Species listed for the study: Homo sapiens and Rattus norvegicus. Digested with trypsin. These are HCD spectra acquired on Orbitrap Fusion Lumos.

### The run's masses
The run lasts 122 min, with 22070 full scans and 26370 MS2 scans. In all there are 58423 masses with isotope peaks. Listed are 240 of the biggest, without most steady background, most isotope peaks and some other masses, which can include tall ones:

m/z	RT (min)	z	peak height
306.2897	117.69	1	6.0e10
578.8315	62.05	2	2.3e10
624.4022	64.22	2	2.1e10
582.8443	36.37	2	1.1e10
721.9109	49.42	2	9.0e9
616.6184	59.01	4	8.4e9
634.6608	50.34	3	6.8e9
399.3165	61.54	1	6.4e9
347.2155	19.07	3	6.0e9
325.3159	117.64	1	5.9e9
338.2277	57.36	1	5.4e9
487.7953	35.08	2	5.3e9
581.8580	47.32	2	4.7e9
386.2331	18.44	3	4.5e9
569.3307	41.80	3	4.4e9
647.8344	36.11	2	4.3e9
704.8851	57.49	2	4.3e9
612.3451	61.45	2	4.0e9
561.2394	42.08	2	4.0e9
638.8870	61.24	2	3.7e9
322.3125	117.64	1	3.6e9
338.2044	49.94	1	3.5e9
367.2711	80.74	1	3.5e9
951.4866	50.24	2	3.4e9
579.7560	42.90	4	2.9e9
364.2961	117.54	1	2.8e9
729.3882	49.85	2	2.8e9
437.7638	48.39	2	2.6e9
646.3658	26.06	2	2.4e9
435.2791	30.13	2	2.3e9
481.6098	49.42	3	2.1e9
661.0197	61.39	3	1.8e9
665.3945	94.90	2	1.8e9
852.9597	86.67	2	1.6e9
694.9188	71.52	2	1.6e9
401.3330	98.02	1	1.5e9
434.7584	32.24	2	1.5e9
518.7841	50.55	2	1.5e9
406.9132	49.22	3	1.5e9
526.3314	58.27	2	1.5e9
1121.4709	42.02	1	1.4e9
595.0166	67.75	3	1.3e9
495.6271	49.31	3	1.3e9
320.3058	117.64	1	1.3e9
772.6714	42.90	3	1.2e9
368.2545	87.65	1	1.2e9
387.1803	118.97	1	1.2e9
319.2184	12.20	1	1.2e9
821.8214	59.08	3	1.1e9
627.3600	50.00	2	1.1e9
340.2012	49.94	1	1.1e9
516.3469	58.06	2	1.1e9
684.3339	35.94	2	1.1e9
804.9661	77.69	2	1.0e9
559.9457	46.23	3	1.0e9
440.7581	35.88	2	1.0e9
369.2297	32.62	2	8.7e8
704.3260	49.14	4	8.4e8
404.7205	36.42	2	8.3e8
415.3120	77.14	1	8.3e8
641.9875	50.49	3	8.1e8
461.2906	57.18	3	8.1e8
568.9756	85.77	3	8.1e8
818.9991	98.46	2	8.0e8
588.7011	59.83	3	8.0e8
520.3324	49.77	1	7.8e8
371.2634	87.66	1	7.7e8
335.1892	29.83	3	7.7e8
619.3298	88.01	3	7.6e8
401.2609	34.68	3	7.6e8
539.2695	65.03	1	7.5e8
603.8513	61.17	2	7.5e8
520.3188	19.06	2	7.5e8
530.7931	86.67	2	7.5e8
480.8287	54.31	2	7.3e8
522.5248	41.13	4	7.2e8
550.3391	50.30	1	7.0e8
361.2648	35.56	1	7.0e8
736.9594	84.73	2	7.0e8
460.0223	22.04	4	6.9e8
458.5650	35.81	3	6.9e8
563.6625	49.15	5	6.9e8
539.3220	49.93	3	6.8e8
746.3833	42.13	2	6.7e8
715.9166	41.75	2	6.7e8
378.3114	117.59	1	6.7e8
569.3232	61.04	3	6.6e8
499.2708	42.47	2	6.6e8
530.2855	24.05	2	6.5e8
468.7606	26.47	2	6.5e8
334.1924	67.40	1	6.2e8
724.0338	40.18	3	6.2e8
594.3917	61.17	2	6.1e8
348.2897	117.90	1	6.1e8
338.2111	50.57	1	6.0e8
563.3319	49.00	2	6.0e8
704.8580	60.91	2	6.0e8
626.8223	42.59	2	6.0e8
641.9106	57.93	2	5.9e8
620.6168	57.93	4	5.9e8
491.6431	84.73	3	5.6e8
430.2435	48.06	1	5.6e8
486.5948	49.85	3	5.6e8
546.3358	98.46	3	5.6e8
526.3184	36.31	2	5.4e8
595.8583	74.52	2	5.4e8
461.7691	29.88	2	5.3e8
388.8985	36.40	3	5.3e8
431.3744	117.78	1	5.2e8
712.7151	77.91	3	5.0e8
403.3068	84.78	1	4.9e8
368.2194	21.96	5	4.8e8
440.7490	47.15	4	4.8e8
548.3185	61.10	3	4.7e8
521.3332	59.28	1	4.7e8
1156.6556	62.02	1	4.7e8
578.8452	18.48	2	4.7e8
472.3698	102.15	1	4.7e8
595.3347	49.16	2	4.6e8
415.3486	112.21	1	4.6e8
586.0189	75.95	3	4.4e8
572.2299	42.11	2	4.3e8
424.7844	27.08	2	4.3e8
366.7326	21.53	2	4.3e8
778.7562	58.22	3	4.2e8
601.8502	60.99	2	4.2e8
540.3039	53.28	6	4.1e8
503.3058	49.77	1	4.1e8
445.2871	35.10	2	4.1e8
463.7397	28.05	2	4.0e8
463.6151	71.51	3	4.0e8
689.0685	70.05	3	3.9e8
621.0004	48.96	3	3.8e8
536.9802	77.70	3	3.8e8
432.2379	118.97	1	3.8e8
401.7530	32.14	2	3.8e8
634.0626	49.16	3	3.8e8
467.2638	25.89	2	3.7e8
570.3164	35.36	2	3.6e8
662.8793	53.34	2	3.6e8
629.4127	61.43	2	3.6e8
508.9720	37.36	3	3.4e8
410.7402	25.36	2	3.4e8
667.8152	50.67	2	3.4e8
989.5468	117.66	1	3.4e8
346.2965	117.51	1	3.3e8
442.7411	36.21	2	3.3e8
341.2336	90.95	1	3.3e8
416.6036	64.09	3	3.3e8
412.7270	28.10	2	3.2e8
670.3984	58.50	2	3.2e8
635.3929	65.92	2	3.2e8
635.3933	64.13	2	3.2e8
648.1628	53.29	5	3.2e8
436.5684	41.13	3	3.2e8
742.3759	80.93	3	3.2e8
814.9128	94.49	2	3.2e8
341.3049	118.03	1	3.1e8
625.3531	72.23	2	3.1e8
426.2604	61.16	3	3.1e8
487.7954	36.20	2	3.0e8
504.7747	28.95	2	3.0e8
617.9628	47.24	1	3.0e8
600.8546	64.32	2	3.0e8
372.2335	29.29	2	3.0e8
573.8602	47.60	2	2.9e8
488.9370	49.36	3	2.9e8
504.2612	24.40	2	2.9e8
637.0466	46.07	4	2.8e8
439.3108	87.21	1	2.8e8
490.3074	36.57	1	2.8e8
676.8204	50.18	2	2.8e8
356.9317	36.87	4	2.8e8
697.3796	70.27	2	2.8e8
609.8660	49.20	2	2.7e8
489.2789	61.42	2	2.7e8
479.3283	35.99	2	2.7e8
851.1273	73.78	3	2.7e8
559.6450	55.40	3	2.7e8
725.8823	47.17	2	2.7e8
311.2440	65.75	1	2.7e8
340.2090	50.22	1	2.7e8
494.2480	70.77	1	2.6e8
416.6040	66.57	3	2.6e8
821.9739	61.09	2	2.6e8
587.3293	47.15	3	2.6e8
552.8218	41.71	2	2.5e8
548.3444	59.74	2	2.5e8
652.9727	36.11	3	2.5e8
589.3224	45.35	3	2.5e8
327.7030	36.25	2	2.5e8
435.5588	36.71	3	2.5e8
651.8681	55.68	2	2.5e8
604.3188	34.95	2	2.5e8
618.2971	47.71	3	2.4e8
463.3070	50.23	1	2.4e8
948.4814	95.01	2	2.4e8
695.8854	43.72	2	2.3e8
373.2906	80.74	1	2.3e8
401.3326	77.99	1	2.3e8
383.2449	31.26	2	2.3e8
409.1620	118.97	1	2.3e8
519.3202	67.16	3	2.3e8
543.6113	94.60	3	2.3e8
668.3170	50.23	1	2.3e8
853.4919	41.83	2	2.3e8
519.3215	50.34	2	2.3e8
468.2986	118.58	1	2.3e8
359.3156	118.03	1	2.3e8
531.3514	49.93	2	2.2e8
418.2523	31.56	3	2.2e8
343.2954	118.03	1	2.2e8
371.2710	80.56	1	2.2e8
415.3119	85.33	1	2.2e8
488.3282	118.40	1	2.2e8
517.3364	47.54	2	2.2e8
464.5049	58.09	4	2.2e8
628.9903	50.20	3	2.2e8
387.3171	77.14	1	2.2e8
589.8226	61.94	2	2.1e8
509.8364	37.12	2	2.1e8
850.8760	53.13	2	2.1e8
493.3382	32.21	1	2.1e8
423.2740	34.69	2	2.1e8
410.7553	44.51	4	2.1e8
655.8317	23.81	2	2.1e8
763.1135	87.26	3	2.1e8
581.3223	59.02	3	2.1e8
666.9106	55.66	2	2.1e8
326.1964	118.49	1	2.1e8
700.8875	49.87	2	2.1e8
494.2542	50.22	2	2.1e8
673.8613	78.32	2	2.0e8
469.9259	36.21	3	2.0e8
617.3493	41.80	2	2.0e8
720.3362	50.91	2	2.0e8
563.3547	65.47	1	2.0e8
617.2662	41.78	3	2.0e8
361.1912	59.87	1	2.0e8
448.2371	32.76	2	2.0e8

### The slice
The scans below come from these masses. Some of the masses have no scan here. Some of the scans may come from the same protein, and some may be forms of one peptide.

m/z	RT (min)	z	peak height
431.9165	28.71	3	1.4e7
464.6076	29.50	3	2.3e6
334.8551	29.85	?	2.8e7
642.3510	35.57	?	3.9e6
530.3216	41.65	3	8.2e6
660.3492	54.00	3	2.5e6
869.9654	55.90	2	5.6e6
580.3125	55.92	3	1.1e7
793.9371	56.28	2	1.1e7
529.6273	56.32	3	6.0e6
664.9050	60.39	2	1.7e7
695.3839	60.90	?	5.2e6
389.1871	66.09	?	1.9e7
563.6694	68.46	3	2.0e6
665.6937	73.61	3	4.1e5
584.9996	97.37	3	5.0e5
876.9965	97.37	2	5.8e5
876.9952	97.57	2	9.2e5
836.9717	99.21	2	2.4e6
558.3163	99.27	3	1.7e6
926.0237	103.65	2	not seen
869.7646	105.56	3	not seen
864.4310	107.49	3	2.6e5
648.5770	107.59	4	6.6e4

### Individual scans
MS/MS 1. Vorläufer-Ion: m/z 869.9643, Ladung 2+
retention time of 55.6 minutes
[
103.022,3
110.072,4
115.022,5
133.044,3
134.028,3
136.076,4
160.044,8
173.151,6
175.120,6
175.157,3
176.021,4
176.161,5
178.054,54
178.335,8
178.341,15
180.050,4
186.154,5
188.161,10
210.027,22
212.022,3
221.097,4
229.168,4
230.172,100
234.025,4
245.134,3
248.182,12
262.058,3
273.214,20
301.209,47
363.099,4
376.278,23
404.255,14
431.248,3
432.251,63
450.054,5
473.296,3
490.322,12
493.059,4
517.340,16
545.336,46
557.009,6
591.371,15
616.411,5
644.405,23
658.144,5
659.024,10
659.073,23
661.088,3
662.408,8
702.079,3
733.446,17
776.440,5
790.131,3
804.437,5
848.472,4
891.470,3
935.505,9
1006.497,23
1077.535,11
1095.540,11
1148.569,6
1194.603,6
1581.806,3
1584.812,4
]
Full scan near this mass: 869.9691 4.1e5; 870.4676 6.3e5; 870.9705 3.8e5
Potential peptides:
#1 [TMT6plex]-AMLVC[Carbamidomethyl]SDAATNK[TMT6plex] (prob. 99%)
Protein: Semaphorin-7A (SEMA7A, O75326, Homo sapiens)
Annotation: 376.28 -> y1 +K[TMT6plex]; 490.32 -> y2 +N; 591.37 -> y3 +T; 662.41 -> y4 +A; 733.45 -> y5 +A; 848.47 -> y6 +D; 935.51 -> y7 +S; 1095.54 -> y8 +C[Carbamidomethyl]; 1194.60 -> y9 +V; 301.21 -> b1 +[TMT6plex]-A; 432.25 -> b2 +M; 545.34 -> b3 +L; 644.41 -> b4 +V; 804.44 -> b5 +C[Carbamidomethyl]; 891.47 -> b6 +S; 1006.50 -> b7 +D; 1077.54 -> b8 +A; 1148.57 -> b9 +A; 473.30 -> y2-NH3; 273.21 -> a1; 404.26 -> a2; 517.34 -> a3; 616.41 -> a4; 776.44 -> a5; 245.13 -> int ML; 363.10 -> int C[Carbamidomethyl]SD; 133.04 -> Imm-C(cam); 230.17 -> intact tag

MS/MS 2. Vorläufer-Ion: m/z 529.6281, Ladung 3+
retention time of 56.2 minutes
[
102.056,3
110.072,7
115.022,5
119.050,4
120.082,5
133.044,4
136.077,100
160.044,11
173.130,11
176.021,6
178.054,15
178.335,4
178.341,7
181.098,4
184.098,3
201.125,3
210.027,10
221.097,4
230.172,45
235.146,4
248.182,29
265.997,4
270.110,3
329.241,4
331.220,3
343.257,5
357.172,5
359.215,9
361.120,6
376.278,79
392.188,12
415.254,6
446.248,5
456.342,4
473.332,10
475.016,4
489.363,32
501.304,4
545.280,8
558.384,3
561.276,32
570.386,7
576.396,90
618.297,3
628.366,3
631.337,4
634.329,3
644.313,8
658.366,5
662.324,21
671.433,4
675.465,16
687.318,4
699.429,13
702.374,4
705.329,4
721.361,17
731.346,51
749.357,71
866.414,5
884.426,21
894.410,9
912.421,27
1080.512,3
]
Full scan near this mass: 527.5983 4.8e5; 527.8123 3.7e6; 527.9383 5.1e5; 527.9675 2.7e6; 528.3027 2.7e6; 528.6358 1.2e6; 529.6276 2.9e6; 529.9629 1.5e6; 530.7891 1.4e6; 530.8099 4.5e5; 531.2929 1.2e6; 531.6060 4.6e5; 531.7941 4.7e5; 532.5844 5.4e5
Potential peptides:
#1 [TMT6plex]-ESDTSYVSLK[TMT6plex] (prob. 99%)
Protein: C-reactive protein (CRP, P02741, Homo sapiens)
Annotation: 376.28 -> y1 +K[TMT6plex]; 489.36 -> y2 +L; 576.40 -> y3 +S; 675.47 -> y4 +V; 359.22 -> b1 +[TMT6plex]-E; 446.25 -> b2 +S; 561.28 -> b3 +D; 662.32 -> b4 +T; 749.36 -> b5 +S; 912.42 -> b6 +Y; 558.38 -> y3-H2O; 644.31 -> b4-H2O; 731.35 -> b5-H2O; 894.41 -> b6-H2O; 1080.51 -> b8-H2O; 331.22 -> a1; 634.33 -> a4; 721.36 -> a5; 884.43 -> a6; 173.13 -> int SL-CO; 201.13 -> int SL; 102.06 -> Imm-E; 136.08 -> Imm-Y; 230.17 -> intact tag

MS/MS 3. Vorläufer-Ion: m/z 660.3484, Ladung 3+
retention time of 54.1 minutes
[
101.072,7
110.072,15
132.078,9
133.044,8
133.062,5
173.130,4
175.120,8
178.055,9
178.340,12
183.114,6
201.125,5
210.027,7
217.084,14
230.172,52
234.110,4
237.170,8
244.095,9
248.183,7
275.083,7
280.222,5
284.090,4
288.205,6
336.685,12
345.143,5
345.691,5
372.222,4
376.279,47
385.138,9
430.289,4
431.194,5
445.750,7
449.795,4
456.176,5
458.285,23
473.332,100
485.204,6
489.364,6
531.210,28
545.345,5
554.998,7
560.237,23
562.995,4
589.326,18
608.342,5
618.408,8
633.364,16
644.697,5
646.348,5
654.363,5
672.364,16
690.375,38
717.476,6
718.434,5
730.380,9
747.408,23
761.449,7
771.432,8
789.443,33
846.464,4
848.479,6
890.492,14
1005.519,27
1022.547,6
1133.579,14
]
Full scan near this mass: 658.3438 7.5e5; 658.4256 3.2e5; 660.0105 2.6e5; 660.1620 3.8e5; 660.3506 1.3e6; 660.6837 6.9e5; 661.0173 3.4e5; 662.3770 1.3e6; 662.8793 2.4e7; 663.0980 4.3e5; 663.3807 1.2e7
Potential peptides:
#1 [TMT6plex]-K[Succinyl]MTVTDQVNC[Carbamidomethyl]PK[TMT6plex] (prob. 90%)
Protein: Apolipoprotein D (APOD, P05090, Homo sapiens)
Annotation: 376.28 -> y1 +K[TMT6plex]; 473.33 -> y2 +P; 237.17 -> y2^2+; 633.36 -> y3 +C[Carbamidomethyl]; 747.41 -> y4 +N; 458.29 -> b1 +[TMT6plex]-K[Succinyl]; 589.33 -> b2 +M; 690.38 -> b3 +T; 345.69 -> b3^2+; 789.44 -> b4 +V; 890.49 -> b5 +T; 445.75 -> b5^2+; 1005.52 -> b6 +D; 1133.58 -> b7 +Q; 730.38 -> y4-NH3; 672.36 -> b3-H2O; 336.69 -> b3-H2O^2+; 771.43 -> b4-H2O; 430.29 -> a1; 761.45 -> a4; 173.13 -> int TV-CO; 183.11 -> int TV-H2O; 201.13 -> int TV; 217.08 -> int TD; 244.10 -> int DQ; 275.08 -> int NC[Carbamidomethyl]; 345.14 -> int TDQ; 101.07 -> Imm-Q; 133.04 -> Imm-C(cam); 230.17 -> intact tag

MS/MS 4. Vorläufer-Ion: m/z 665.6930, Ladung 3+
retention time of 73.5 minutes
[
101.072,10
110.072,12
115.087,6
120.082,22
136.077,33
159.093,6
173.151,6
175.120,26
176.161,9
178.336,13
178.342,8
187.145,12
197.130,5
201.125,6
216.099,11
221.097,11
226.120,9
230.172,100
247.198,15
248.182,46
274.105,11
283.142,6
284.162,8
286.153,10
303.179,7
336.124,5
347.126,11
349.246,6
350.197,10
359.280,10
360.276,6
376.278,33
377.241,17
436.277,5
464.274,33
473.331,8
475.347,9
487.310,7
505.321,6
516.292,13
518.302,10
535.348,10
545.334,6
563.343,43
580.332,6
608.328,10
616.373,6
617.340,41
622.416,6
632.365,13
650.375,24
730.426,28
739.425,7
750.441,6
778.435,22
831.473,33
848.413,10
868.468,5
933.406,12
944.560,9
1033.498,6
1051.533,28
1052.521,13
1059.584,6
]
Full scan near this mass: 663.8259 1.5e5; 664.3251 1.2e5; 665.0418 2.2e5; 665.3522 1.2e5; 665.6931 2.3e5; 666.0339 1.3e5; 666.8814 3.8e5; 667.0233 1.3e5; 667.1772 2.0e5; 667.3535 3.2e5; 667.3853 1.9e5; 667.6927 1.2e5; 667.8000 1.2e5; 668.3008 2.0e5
Potential peptides:
#1 [TMT6plex]-FSVSQTGDLTITNVQR (prob. 99%)
Protein: Roundabout homolog 1 (ROBO1, Q9Y6N7, Homo sapiens)
Annotation: 175.12 -> y1 +R; 303.18 -> y2 +Q; 516.29 -> y4 +NV; 617.34 -> y5 +T; 730.43 -> y6 +I; 831.47 -> y7 +T; 944.56 -> y8 +L; 1059.58 -> y9 +D; 377.24 -> b1 +[TMT6plex]-F; 464.27 -> b2 +S; 563.34 -> b3 +V; 650.38 -> b4 +S; 778.44 -> b5 +Q; 1051.53 -> b8 +TGD; 286.15 -> y2-NH3; 545.33 -> b3-H2O; 632.37 -> b4-H2O; 349.25 -> a1; 436.28 -> a2; 535.35 -> a3; 750.44 -> a5; 216.10 -> int SQ; 274.11 -> int TGD; 101.07 -> Imm-Q; 120.08 -> Imm-F; 230.17 -> intact tag

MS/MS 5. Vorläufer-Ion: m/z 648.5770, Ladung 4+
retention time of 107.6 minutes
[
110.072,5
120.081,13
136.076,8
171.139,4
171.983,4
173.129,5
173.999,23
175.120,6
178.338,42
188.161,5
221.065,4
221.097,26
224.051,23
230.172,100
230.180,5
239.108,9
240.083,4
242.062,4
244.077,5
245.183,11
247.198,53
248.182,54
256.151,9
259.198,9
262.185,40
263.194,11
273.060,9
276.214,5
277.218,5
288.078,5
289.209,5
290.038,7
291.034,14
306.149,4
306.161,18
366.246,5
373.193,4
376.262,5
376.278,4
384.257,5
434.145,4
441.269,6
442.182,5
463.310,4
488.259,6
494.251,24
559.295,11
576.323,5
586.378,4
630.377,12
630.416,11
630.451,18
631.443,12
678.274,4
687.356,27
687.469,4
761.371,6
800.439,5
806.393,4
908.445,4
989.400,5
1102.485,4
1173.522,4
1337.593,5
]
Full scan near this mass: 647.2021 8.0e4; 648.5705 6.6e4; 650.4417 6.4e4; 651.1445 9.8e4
Potential peptides:
#1 [TMT6plex]-EEAQLATVLAYALSSHC[Carbamidomethyl]PDMR (prob. 90%)
Protein: Beta-1,4-glucuronyltransferase 1 (B4GAT1, O43505, Homo sapiens)
Annotation: 175.12 -> y1 +R; 306.16 -> y2 +M; 678.27 -> y5 +C[Carbamidomethyl]PD; 989.40 -> y8 +SSH; 1102.49 -> y9 +L; 1173.52 -> y10 +A; 488.26 -> b2 +[TMT6plex]-EE; 559.30 -> b3 +A; 687.36 -> b4 +Q; 800.44 -> b5 +L; 110.07 -> Imm-H; 136.08 -> Imm-Y; 230.17 -> intact tag

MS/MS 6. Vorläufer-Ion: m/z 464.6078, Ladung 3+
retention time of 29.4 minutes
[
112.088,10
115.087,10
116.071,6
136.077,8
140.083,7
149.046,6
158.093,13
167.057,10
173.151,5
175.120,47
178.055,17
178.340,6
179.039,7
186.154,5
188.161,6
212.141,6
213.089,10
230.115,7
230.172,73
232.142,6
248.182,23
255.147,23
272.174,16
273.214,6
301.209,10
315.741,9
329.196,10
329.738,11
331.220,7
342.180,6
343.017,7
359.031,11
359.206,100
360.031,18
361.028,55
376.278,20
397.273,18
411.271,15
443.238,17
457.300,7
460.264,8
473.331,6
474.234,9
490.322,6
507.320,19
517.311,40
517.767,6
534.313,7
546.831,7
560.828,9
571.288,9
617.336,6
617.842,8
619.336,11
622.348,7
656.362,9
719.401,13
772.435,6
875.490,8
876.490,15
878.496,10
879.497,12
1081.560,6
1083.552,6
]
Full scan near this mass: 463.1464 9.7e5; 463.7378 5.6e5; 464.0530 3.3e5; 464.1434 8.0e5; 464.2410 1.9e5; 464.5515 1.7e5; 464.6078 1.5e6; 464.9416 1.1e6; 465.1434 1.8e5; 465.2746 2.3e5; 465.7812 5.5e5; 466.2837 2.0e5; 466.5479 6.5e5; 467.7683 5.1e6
Potential peptides:
#1 [TMT6plex]-AK[TMT6plex]YPN[Deamidated]SPR (prob. 99%)
Protein: Beta-1,4-glucuronyltransferase 1 (B4GAT1, O43505, Homo sapiens)
Annotation: 175.12 -> y1 +R; 272.17 -> y2 +P; 359.21 -> y3 +S; 474.23 -> y4 +N[Deamidated]; 571.29 -> y5 +P; 301.21 -> b1 +[TMT6plex]-A; 329.74 -> b2^2+ +K[TMT6plex]; 411.27 -> b3^2+ +Y; 517.31 -> b5^2+ +PN[Deamidated]; 560.83 -> b6^2+ +S; 158.09 -> y1-NH3; 255.15 -> y2-NH3; 342.18 -> y3-NH3; 273.21 -> a1; 112.09 -> Imm-R-NH3; 136.08 -> Imm-Y; 230.17 -> intact tag

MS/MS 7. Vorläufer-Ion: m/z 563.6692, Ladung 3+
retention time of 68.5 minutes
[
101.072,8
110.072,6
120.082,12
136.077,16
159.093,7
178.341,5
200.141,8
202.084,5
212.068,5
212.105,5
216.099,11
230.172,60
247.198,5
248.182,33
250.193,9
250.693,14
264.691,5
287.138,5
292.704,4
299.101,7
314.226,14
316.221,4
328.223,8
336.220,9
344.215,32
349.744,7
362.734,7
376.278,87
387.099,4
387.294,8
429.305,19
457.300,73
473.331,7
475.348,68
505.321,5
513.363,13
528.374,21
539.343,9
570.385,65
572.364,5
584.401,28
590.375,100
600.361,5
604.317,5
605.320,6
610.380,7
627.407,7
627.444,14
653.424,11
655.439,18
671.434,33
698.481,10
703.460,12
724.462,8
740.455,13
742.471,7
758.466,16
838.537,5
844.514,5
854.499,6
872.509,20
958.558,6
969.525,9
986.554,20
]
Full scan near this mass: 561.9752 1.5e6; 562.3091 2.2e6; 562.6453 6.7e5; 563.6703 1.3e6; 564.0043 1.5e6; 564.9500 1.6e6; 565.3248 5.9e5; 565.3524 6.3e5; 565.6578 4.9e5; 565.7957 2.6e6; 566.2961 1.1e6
Potential peptides:
#1 [TMT6plex]-NILTSNNIDVK[TMT6plex] (prob. 99%)
Protein: Apolipoprotein D (APOD, P05090, Homo sapiens)
Annotation: 376.28 -> y1 +K[TMT6plex]; 475.35 -> y2 +V; 590.38 -> y3 +D; 703.46 -> y4 +I; 344.22 -> b1 +[TMT6plex]-N; 457.30 -> b2 +I; 570.39 -> b3 +L; 671.43 -> b4 +T; 758.47 -> b5 +S; 872.51 -> b6 +N; 986.55 -> b7 +N; 572.36 -> y3-H2O; 653.42 -> b4-H2O; 740.46 -> b5-H2O; 854.50 -> b6-H2O; 969.53 -> b7-NH3; 316.22 -> a1; 429.31 -> a2; 844.51 -> a6; 958.56 -> a7; 202.08 -> int SN; 328.22 -> int ILT; 230.17 -> intact tag

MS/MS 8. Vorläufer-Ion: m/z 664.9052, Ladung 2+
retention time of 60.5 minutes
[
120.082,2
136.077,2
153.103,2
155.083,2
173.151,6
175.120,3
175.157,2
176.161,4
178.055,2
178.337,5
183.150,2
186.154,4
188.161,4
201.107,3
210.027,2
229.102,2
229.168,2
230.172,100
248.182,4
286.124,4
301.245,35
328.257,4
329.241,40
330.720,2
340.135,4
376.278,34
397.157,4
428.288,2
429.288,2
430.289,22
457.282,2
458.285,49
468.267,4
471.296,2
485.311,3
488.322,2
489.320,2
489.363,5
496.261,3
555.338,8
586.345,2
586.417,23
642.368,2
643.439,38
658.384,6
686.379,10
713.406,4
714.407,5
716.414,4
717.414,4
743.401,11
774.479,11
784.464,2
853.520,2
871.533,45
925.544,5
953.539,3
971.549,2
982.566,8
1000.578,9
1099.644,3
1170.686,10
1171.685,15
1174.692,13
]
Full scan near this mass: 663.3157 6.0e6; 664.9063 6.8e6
Potential peptides:
#1 [TMT6plex]-VEPMGPLK[TMT6plex] (prob. 99%)
Protein: Semaphorin-7A (SEMA7A, O75326, Homo sapiens)
Annotation: 376.28 -> y1 +K[TMT6plex]; 489.36 -> y2 +L; 586.42 -> y3 +P; 643.44 -> y4 +G; 774.48 -> y5 +M; 871.53 -> y6 +P; 1000.58 -> y7 +E; 329.24 -> b1 +[TMT6plex]-V; 458.29 -> b2 +E; 555.34 -> b3 +P; 686.38 -> b4 +M; 743.40 -> b5 +G; 953.54 -> b7 +PL; 982.57 -> y7-H2O; 301.25 -> a1; 430.29 -> a2; 658.38 -> a4; 925.54 -> a7; 155.08 -> int GP; 201.11 -> int PM-CO; 229.10 -> int PM; 286.12 -> int PMG; 496.26 -> int PMGPL; 230.17 -> intact tag

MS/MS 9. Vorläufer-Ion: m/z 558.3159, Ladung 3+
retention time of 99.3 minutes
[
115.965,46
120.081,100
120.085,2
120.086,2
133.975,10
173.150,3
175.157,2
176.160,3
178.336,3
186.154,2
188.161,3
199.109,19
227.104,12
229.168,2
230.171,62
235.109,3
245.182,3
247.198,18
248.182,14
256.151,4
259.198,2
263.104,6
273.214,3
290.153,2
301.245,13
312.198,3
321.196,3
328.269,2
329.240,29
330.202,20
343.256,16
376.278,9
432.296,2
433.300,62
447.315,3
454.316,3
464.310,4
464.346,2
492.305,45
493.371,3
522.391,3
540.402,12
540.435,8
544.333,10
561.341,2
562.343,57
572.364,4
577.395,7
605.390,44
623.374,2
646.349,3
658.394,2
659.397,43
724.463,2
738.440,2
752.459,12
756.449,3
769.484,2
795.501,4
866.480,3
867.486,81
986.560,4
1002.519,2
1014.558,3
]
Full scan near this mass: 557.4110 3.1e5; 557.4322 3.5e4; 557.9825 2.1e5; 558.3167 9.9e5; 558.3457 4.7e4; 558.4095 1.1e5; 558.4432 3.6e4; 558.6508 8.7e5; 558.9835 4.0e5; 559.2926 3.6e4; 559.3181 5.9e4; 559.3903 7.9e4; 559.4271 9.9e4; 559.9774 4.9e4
Potential peptides:
#1 [TMT6plex]-VYLFDFPEGK[TMT6plex] (prob. 99%)
Protein: Semaphorin-7A (SEMA7A, O75326, Homo sapiens)
Annotation: 376.28 -> y1 +K[TMT6plex]; 433.30 -> y2 +G; 562.34 -> y3 +E; 659.40 -> y4 +P; 330.20 -> y4^2+; 329.24 -> b1 +[TMT6plex]-V; 492.31 -> b2 +Y; 605.39 -> b3 +L; 752.46 -> b4 +F; 867.49 -> b5 +D; 1014.56 -> b6 +F; 544.33 -> y3-H2O; 321.20 -> y4-H2O^2+; 301.25 -> a1; 464.31 -> a2; 577.40 -> a3; 724.46 -> a4; 986.56 -> a6; 199.11 -> int PE-CO; 227.10 -> int PE; 235.11 -> int FD-CO; 263.10 -> int FD; 120.08 -> Imm-F; 230.17 -> intact tag

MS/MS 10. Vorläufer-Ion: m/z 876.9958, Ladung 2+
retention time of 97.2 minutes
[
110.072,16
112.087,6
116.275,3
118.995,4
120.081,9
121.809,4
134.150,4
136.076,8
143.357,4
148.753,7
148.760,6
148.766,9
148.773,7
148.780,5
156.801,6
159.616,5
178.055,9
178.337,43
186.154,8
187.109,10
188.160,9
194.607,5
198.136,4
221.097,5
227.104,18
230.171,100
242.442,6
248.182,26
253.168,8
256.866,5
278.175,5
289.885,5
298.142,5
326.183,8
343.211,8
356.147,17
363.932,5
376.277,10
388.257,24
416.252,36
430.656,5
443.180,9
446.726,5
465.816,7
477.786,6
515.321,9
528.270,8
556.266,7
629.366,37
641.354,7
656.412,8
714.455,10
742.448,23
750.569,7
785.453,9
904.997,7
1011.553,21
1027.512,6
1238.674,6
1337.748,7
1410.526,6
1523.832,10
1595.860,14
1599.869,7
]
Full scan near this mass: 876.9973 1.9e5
Potential peptides:
#1 [TMT6plex]-WVNLPEESLLRPA (prob. 99%)
Protein: Beta-1,4-glucuronyltransferase 1 (B4GAT1, O43505, Homo sapiens)
Annotation: 187.11 -> y2 +PA; 343.21 -> y3 +R; 656.41 -> y6 +SLL; 785.45 -> y7 +E; 1011.55 -> y9 +PE; 1238.67 -> y11 +NL; 1337.75 -> y12 +V; 416.25 -> b1 +[TMT6plex]-W; 515.32 -> b2 +V; 629.37 -> b3 +N; 742.45 -> b4 +L; 326.18 -> y3-NH3; 388.26 -> a1; 714.46 -> a4; 356.15 -> int PEE; 443.18 -> int PEES; 556.27 -> int PEESL; 112.09 -> Imm-R-NH3; 230.17 -> intact tag

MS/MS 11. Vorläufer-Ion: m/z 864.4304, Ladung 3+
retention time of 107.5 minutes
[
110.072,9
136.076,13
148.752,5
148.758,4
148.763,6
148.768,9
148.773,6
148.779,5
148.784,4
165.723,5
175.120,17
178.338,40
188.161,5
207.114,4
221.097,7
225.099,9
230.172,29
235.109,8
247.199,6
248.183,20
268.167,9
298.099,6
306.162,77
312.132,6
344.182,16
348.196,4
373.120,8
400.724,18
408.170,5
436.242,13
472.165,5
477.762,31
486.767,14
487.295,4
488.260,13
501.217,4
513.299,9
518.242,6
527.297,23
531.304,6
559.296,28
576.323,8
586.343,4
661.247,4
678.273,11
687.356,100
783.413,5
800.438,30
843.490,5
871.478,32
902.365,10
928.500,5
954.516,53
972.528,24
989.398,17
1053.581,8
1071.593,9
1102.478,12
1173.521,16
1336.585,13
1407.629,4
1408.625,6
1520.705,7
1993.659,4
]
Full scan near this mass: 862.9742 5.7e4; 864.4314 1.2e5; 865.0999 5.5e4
Same neutral mass as scan 5, at another charge and at about the same time. Recurring here: scan 5's b4, b5, y1, y2, y5, y8, y9 and y10.
Potential peptides:
#1 [TMT6plex]-EEAQLATVLAYALSSHC[Carbamidomethyl]PDMR (prob. 99%)
Protein: Beta-1,4-glucuronyltransferase 1 (B4GAT1, O43505, Homo sapiens)
Annotation: 175.12 -> y1 +R; 306.16 -> y2 +M; 518.24 -> y4 +PD; 678.27 -> y5 +C[Carbamidomethyl]; 408.17 -> y6^2+ +H; 902.37 -> y7 +S; 989.40 -> y8 +S; 1102.48 -> y9 +L; 1173.52 -> y10 +A; 1336.59 -> y11 +Y; 1407.63 -> y12 +A; 1520.71 -> y13 +L; 488.26 -> b2 +[TMT6plex]-EE; 559.30 -> b3 +A; 687.36 -> b4 +Q; 800.44 -> b5 +L; 871.48 -> b6 +A; 972.53 -> b7 +T; 1071.59 -> b8 +V; 501.22 -> y4-NH3; 661.25 -> y5-NH3; 783.41 -> b5-NH3; 954.52 -> b7-H2O; 1053.58 -> b8-H2O; 531.30 -> a3; 207.11 -> int AY-CO; 225.10 -> int SH; 235.11 -> int AY; 298.10 -> int HC[Carbamidomethyl]; 312.13 -> int SSH; 348.20 -> int LAY; 373.12 -> int C[Carbamidomethyl]PD; 472.17 -> int SSHC[Carbamidomethyl]; 110.07 -> Imm-H; 136.08 -> Imm-Y; 230.17 -> intact tag; 1408.63 -> y12 M+1

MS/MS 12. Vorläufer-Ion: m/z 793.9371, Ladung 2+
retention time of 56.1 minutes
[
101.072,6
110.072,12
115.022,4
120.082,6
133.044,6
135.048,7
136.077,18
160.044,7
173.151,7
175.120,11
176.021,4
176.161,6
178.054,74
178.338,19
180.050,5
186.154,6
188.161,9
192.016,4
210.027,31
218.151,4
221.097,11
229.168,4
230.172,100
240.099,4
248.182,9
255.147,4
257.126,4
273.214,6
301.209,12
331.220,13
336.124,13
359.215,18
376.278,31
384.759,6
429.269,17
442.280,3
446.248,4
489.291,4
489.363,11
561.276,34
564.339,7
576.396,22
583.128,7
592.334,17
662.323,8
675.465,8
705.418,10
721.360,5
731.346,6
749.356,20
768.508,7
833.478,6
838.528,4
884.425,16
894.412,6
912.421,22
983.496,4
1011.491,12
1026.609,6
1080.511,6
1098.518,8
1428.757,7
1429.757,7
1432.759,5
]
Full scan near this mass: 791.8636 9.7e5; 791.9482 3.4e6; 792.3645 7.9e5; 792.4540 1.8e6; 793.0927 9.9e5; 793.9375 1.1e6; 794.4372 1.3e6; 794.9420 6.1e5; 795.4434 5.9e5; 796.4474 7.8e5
Same neutral mass as scan 2, in a different charge state and at about the same time. The peaks in common include scan 2's b3, b4, b5, b6, y1, y2, y3 and y4.
Potential peptides:
#1 [TMT6plex]-ESDTSYVSLK[TMT6plex] (prob. 99%)
Protein: C-reactive protein (CRP, P02741, Homo sapiens)
Annotation: 376.28 -> y1 +K[TMT6plex]; 489.36 -> y2 +L; 576.40 -> y3 +S; 675.47 -> y4 +V; 838.53 -> y5 +Y; 1026.61 -> y7 +TS; 359.22 -> b1 +[TMT6plex]-E; 446.25 -> b2 +S; 561.28 -> b3 +D; 662.32 -> b4 +T; 749.36 -> b5 +S; 912.42 -> b6 +Y; 1011.49 -> b7 +V; 1098.52 -> b8 +S; 731.35 -> b5-H2O; 894.41 -> b6-H2O; 1080.51 -> b8-H2O; 331.22 -> a1; 721.36 -> a5; 884.43 -> a6; 983.50 -> a7; 136.08 -> Imm-Y; 230.17 -> intact tag

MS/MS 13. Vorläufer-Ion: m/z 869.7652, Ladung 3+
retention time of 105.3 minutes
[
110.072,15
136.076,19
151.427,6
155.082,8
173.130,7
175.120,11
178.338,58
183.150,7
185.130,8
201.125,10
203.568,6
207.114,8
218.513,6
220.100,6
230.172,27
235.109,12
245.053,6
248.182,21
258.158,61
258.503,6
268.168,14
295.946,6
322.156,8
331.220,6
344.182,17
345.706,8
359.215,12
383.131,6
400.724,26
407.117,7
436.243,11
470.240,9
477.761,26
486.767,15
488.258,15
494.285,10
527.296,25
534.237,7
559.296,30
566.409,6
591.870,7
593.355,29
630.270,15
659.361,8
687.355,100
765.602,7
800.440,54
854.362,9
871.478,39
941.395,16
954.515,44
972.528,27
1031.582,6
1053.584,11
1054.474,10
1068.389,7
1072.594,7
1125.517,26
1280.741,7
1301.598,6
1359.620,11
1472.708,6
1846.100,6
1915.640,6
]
Compared with scan 5, the neutral mass is about 15.99 Da heavier. Recurring here: that scan's b2, b3, b4, b5 and y1. Shifted by that mass: scan 5's y2 to 322.16.
Potential peptides:
#1 [TMT6plex]-EEAQLATVLAYALSSHC[Carbamidomethyl]PDM[Oxidation]R (prob. 99%)
Protein: Beta-1,4-glucuronyltransferase 1 (B4GAT1, O43505, Homo sapiens)
Annotation: 175.12 -> y1 +R; 322.16 -> y2 +M[Oxidation]; 534.24 -> y4 +PD; 359.22 -> b1 +[TMT6plex]-E; 488.26 -> b2 +E; 559.30 -> b3 +A; 687.36 -> b4 +Q; 800.44 -> b5 +L; 871.48 -> b6 +A; 972.53 -> b7 +T; 258.16 -> y2-CH4SO; 470.24 -> y4-CH4SO; 630.27 -> y5-CH4SO; 854.36 -> y7-CH4SO; 941.40 -> y8-CH4SO; 1054.47 -> y9-CH4SO; 1125.52 -> y10-CH4SO; 1359.62 -> y12-CH4SO; 1472.71 -> y13-CH4SO; 954.52 -> b7-H2O; 1053.58 -> b8-H2O; 331.22 -> a1; 659.36 -> a4; 110.07 -> Imm-H; 136.08 -> Imm-Y; 230.17 -> intact tag

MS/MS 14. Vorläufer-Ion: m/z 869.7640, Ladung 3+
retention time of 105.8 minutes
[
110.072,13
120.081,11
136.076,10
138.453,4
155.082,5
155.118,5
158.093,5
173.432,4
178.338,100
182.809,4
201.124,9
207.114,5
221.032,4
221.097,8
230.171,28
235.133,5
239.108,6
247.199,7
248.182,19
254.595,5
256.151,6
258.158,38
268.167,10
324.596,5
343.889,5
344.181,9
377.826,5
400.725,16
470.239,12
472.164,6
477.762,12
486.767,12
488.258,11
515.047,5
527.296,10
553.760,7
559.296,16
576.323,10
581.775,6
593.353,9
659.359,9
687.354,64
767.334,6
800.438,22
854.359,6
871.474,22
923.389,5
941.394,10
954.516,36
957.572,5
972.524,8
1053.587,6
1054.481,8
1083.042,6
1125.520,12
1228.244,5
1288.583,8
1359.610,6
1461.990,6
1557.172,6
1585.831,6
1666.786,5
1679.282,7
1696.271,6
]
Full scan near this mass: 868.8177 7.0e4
The same precursor as scan 13. Shared peaks include that scan's b2, b3, b4, b5, b6 and b7.
Potential peptides:
#1 [TMT6plex]-EEAQLATVLAYALSSHC[Carbamidomethyl]PDM[Oxidation]R (prob. 90%)
Protein: Beta-1,4-glucuronyltransferase 1 (B4GAT1, O43505, Homo sapiens)
Annotation: 488.26 -> b2 +[TMT6plex]-EE; 559.30 -> b3 +A; 687.35 -> b4 +Q; 800.44 -> b5 +L; 871.47 -> b6 +A; 972.52 -> b7 +T; 158.09 -> y1-NH3; 258.16 -> y2-CH4SO; 470.24 -> y4-CH4SO; 767.33 -> y6-CH4SO; 854.36 -> y7-CH4SO; 941.39 -> y8-CH4SO; 1054.48 -> y9-CH4SO; 1125.52 -> y10-CH4SO; 1288.58 -> y11-CH4SO; 1359.61 -> y12-CH4SO; 954.52 -> b7-H2O; 1053.59 -> b8-H2O; 659.36 -> a4; 472.16 -> int SSHC[Carbamidomethyl]; 110.07 -> Imm-H; 136.08 -> Imm-Y; 230.17 -> intact tag

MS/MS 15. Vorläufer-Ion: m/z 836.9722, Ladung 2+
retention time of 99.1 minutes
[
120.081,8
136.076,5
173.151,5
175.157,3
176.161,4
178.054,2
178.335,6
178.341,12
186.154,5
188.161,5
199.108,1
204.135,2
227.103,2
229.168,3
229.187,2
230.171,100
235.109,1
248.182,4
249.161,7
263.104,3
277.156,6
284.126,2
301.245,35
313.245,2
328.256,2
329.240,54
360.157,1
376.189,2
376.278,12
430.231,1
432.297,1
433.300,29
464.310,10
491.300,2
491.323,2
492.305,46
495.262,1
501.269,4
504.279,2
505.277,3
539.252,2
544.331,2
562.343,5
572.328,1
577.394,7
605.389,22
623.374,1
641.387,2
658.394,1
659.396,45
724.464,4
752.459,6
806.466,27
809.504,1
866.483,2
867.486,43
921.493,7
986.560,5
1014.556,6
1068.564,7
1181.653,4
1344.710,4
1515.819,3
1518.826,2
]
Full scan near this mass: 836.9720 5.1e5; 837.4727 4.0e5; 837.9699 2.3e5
Same neutral mass as scan 9, in a different charge state and at about the same time. Shared peaks include that scan's b3, b4, b5, b6, y1, y2, y3 and y4.
Potential peptides:
#1 [TMT6plex]-VYLFDFPEGK[TMT6plex] (prob. 99%)
Protein: Semaphorin-7A (SEMA7A, O75326, Homo sapiens)
Annotation: 376.28 -> y1 +K[TMT6plex]; 433.30 -> y2 +G; 562.34 -> y3 +E; 659.40 -> y4 +P; 806.47 -> y5 +F; 921.49 -> y6 +D; 1068.56 -> y7 +F; 1181.65 -> y8 +L; 1344.71 -> y9 +Y; 329.24 -> b1 +[TMT6plex]-V; 492.31 -> b2 +Y; 605.39 -> b3 +L; 752.46 -> b4 +F; 867.49 -> b5 +D; 1014.56 -> b6 +F; 544.33 -> y3-H2O; 641.39 -> y4-H2O; 301.25 -> a1; 464.31 -> a2; 577.39 -> a3; 724.46 -> a4; 986.56 -> a6; 199.11 -> int PE-CO; 227.10 -> int PE; 235.11 -> int FD-CO; 249.16 -> int YL-CO; 263.10 -> int FD; 277.16 -> int YL; 284.13 -> int PEG; 360.16 -> int DFP; 376.19 -> int LFD; 539.25 -> int YLFD; 120.08 -> Imm-F; 136.08 -> Imm-Y; 230.17 -> intact tag

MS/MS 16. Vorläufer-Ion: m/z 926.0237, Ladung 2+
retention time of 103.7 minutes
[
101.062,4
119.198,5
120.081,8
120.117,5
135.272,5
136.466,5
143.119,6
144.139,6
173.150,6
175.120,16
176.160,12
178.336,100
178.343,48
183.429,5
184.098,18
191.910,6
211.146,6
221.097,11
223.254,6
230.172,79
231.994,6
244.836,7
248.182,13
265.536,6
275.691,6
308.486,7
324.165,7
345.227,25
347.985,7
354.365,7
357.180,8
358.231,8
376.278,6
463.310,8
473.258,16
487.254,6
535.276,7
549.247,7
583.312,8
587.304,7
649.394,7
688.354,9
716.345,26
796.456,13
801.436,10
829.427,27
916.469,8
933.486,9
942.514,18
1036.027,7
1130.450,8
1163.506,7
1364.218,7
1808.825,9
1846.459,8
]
Potential peptides:
#1 [TMT6plex]-QDNEILIFWSK[TMT6plex] (prob. 99%)
Protein: C-reactive protein (CRP, P02741, Homo sapiens)
Annotation: 376.28 -> y1 +K[TMT6plex]; 463.31 -> y2 +S; 649.39 -> y3 +W; 796.46 -> y4 +F; 358.23 -> b1 +[TMT6plex]-Q; 473.26 -> b2 +D; 587.30 -> b3 +N; 716.35 -> b4 +E; 829.43 -> b5 +I; 942.51 -> b6 +L; 688.35 -> a4; 801.44 -> a5; 357.18 -> int NEI; 120.08 -> Imm-F; 230.17 -> intact tag

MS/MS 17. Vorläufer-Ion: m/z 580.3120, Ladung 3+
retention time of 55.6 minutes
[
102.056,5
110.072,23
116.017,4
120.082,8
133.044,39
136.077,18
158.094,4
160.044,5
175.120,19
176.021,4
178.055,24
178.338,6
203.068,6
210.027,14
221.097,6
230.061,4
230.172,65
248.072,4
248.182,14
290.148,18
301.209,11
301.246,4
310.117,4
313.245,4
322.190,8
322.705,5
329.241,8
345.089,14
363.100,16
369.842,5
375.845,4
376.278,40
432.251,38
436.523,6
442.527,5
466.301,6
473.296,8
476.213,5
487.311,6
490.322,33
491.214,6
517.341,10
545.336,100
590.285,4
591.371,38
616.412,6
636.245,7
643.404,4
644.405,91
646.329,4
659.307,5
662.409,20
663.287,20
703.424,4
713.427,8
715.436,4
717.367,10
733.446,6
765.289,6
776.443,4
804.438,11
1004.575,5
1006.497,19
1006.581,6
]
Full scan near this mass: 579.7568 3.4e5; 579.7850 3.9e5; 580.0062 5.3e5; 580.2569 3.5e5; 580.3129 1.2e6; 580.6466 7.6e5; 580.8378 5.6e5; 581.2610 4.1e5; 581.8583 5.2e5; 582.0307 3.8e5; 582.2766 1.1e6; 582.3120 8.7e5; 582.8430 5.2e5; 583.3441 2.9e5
Same neutral mass as scan 1, in a different charge state and at about the same time. Shared peaks include scan 1's b4, b5, b7, y1, y2, y3, y4 and y5.
Potential peptides:
#1 [TMT6plex]-AMLVC[Carbamidomethyl]SDAATNK[TMT6plex] (prob. 99%)
Protein: Semaphorin-7A (SEMA7A, O75326, Homo sapiens)
Annotation: 376.28 -> y1 +K[TMT6plex]; 490.32 -> y2 +N; 591.37 -> y3 +T; 662.41 -> y4 +A; 733.45 -> y5 +A; 301.21 -> b1 +[TMT6plex]-A; 432.25 -> b2 +M; 545.34 -> b3 +L; 644.41 -> b4 +V; 804.44 -> b5 +C[Carbamidomethyl]; 1006.50 -> b7 +SD; 473.30 -> y2-NH3; 322.71 -> y4-H2O^2+; 715.44 -> y5-H2O; 517.34 -> a3; 616.41 -> a4; 776.44 -> a5; 203.07 -> int SD; 230.06 -> int C[Carbamidomethyl]S-H2O; 248.07 -> int C[Carbamidomethyl]S; 345.09 -> int C[Carbamidomethyl]SD-H2O; 363.10 -> int C[Carbamidomethyl]SD; 133.04 -> Imm-C(cam); 230.17 -> intact tag

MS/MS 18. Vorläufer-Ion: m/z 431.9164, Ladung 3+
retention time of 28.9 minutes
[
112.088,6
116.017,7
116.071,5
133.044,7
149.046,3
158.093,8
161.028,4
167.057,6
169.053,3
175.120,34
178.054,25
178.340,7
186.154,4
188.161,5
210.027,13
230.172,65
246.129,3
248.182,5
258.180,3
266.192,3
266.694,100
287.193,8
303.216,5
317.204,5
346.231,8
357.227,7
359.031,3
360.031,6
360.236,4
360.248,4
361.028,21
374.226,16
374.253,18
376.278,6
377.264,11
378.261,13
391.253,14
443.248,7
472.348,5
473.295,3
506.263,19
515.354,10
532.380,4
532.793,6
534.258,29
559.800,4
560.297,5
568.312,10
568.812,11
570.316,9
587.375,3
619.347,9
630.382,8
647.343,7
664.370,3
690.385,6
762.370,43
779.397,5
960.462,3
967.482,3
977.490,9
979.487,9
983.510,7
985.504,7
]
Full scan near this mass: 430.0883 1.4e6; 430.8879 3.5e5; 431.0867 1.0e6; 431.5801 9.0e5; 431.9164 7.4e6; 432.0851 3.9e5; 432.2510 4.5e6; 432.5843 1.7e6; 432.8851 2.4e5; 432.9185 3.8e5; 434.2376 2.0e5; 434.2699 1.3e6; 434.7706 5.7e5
Potential peptides:
#1 [TMT6plex]-GSC[Carbamidomethyl]LDK[TMT6plex]R (prob. 99%)
Protein: Semaphorin-7A (SEMA7A, O75326, Homo sapiens)
Annotation: 175.12 -> y1 +R; 532.38 -> y2 +K[TMT6plex]; 266.69 -> y2^2+; 287.19 -> b1 +[TMT6plex]-G; 374.23 -> b2 +S; 534.26 -> b3 +C[Carbamidomethyl]; 647.34 -> b4 +L; 762.37 -> b5 +D; 158.09 -> y1-NH3; 515.35 -> y2-NH3; 258.18 -> y2-NH3^2+; 630.38 -> y3-NH3; 346.23 -> a2; 506.26 -> a3; 619.35 -> a4; 473.30 -> int DK[TMT6plex]; 112.09 -> Imm-R-NH3; 133.04 -> Imm-C(cam); 230.17 -> intact tag

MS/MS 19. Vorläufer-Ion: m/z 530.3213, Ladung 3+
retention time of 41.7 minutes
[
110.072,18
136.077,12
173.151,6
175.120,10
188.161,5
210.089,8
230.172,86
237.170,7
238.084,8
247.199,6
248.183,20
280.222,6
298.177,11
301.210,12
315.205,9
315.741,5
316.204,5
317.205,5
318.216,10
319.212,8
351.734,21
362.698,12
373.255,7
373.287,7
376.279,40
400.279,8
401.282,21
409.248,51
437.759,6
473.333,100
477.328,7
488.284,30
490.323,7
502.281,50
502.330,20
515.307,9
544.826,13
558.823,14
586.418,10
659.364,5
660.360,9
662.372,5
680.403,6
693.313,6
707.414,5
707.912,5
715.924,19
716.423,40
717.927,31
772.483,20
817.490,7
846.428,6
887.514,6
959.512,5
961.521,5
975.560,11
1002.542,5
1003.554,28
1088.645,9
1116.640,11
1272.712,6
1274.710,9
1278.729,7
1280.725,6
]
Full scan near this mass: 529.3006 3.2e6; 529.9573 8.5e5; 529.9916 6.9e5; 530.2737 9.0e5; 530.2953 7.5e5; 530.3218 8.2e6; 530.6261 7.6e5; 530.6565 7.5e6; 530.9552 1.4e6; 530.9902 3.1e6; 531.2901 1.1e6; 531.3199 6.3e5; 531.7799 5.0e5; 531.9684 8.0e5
Potential peptides:
#1 [TMT6plex]-K[TMT6plex]DDGELPK[TMT6plex] (prob. 99%)
Protein: Roundabout homolog 1 (ROBO1, Q9Y6N7, Homo sapiens)
Annotation: 376.28 -> y1 +K[TMT6plex]; 473.33 -> y2 +P; 237.17 -> y2^2+; 586.42 -> y3 +L; 772.48 -> y5 +GE; 887.51 -> y6 +D; 1002.54 -> y7 +D; 351.73 -> b2^2+ +[TMT6plex]-K[TMT6plex]D; 817.49 -> b3 +D; 409.25 -> b3^2+; 437.76 -> b4^2+ +G; 1003.55 -> b5 +E; 502.28 -> b5^2+; 1116.64 -> b6 +L; 558.82 -> b6^2+; 975.56 -> a5; 1088.65 -> a6; 230.17 -> intact tag

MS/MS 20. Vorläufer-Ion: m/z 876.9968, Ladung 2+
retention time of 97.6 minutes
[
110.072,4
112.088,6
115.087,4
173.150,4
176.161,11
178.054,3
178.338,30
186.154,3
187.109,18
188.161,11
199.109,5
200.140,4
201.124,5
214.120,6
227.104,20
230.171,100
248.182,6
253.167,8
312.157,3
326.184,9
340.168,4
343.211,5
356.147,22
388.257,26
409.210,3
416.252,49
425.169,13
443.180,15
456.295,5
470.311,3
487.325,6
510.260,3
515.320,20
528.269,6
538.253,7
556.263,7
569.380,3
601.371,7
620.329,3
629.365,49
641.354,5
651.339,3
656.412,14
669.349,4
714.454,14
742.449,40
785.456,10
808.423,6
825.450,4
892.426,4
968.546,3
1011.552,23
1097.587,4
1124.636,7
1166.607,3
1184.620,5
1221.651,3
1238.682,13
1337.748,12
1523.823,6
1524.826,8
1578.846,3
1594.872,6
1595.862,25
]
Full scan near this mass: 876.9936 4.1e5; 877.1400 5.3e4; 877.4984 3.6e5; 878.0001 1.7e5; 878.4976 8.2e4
The same precursor as scan 10 and at about the same time. Shared peaks include that scan's b4, y2, y3, y6, y7, y9, y11 and y12.
Potential peptides:
#1 [TMT6plex]-WVNLPEESLLRPA (prob. 99%)
Protein: Beta-1,4-glucuronyltransferase 1 (B4GAT1, O43505, Homo sapiens)
Annotation: 187.11 -> y2 +PA; 343.21 -> y3 +R; 456.30 -> y4 +L; 569.38 -> y5 +L; 656.41 -> y6 +S; 785.46 -> y7 +E; 1011.55 -> y9 +PE; 1124.64 -> y10 +L; 1238.68 -> y11 +N; 1337.75 -> y12 +V; 416.25 -> b1 +[TMT6plex]-W; 515.32 -> b2 +V; 629.37 -> b3 +N; 742.45 -> b4 +L; 968.55 -> b6 +PE; 1097.59 -> b7 +E; 1184.62 -> b8 +S; 326.18 -> y3-NH3; 1221.65 -> y11-NH3; 1166.61 -> b8-H2O; 388.26 -> a1; 487.33 -> a2; 601.37 -> a3; 714.45 -> a4; 199.11 -> int PE-CO; 201.12 -> int SL; 214.12 -> int VN; 227.10 -> int PE; 356.15 -> int PEE; 443.18 -> int PEES; 470.31 -> int SLLR; 556.26 -> int PEESL; 669.35 -> int PEESLL; 112.09 -> Imm-R-NH3; 230.17 -> intact tag

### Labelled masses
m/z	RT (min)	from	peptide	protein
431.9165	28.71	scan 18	[TMT6plex]-GSC[Carbamidomethyl]LDK[TMT6plex]R	SEMA7A
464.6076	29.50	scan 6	[TMT6plex]-AK[TMT6plex]YPN[Deamidated]SPR	B4GAT1
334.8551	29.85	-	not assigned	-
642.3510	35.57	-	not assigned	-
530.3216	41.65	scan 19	[TMT6plex]-K[TMT6plex]DDGELPK[TMT6plex]	ROBO1
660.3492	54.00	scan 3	[TMT6plex]-K[Succinyl]MTVTDQVNC[Carbamidomethyl]PK[TMT6plex]	APOD
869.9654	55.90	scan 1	[TMT6plex]-AMLVC[Carbamidomethyl]SDAATNK[TMT6plex]	SEMA7A
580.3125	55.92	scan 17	[TMT6plex]-AMLVC[Carbamidomethyl]SDAATNK[TMT6plex]	SEMA7A
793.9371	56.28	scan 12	[TMT6plex]-ESDTSYVSLK[TMT6plex]	CRP
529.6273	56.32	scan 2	[TMT6plex]-ESDTSYVSLK[TMT6plex]	CRP
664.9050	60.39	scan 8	[TMT6plex]-VEPMGPLK[TMT6plex]	SEMA7A
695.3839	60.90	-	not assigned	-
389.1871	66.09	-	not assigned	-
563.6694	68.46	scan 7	[TMT6plex]-NILTSNNIDVK[TMT6plex]	APOD
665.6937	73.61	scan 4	[TMT6plex]-FSVSQTGDLTITNVQR	ROBO1
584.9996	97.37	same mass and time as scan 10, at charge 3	[TMT6plex]-WVNLPEESLLRPA	B4GAT1
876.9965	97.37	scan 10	[TMT6plex]-WVNLPEESLLRPA	B4GAT1
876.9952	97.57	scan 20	[TMT6plex]-WVNLPEESLLRPA	B4GAT1
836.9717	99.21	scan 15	[TMT6plex]-VYLFDFPEGK[TMT6plex]	SEMA7A
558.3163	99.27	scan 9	[TMT6plex]-VYLFDFPEGK[TMT6plex]	SEMA7A
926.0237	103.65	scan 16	[TMT6plex]-QDNEILIFWSK[TMT6plex]	CRP
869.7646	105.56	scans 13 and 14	[TMT6plex]-EEAQLATVLAYALSSHC[Carbamidomethyl]PDM[Oxidation]R	B4GAT1
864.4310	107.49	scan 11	[TMT6plex]-EEAQLATVLAYALSSHC[Carbamidomethyl]PDMR	B4GAT1
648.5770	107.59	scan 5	[TMT6plex]-EEAQLATVLAYALSSHC[Carbamidomethyl]PDMR	B4GAT1

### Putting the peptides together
- Scans 1, 8, 9, 15, 17 and 18: 4 peptides of Semaphorin-7A (SEMA7A, O75326, Homo sapiens). These scans cover residues 95-104, 118-124, 287-298 and 391-398 of its 666 residues.
- Scans 2, 12 and 16: 2 peptides of C-reactive protein (CRP, P02741, Homo sapiens). These scans cover residues 32-41 and 77-87 of its 224 residues.
- Scans 3 and 7: 2 peptides of Apolipoprotein D (APOD, P05090, Homo sapiens). These scans cover residues 165-187 of its 189 residues.
- Scans 4 and 19: 2 peptides of Roundabout homolog 1 (ROBO1, Q9Y6N7, Homo sapiens). These scans cover residues 297-304 and 405-420 of its 1651 residues.
- Scans 5, 6, 10, 11, 13, 14 and 20: 3 peptides of Beta-1,4-glucuronyltransferase 1 (B4GAT1, O43505, Homo sapiens). These scans cover residues 130-150, 304-316 and 406-413 of its 415 residues.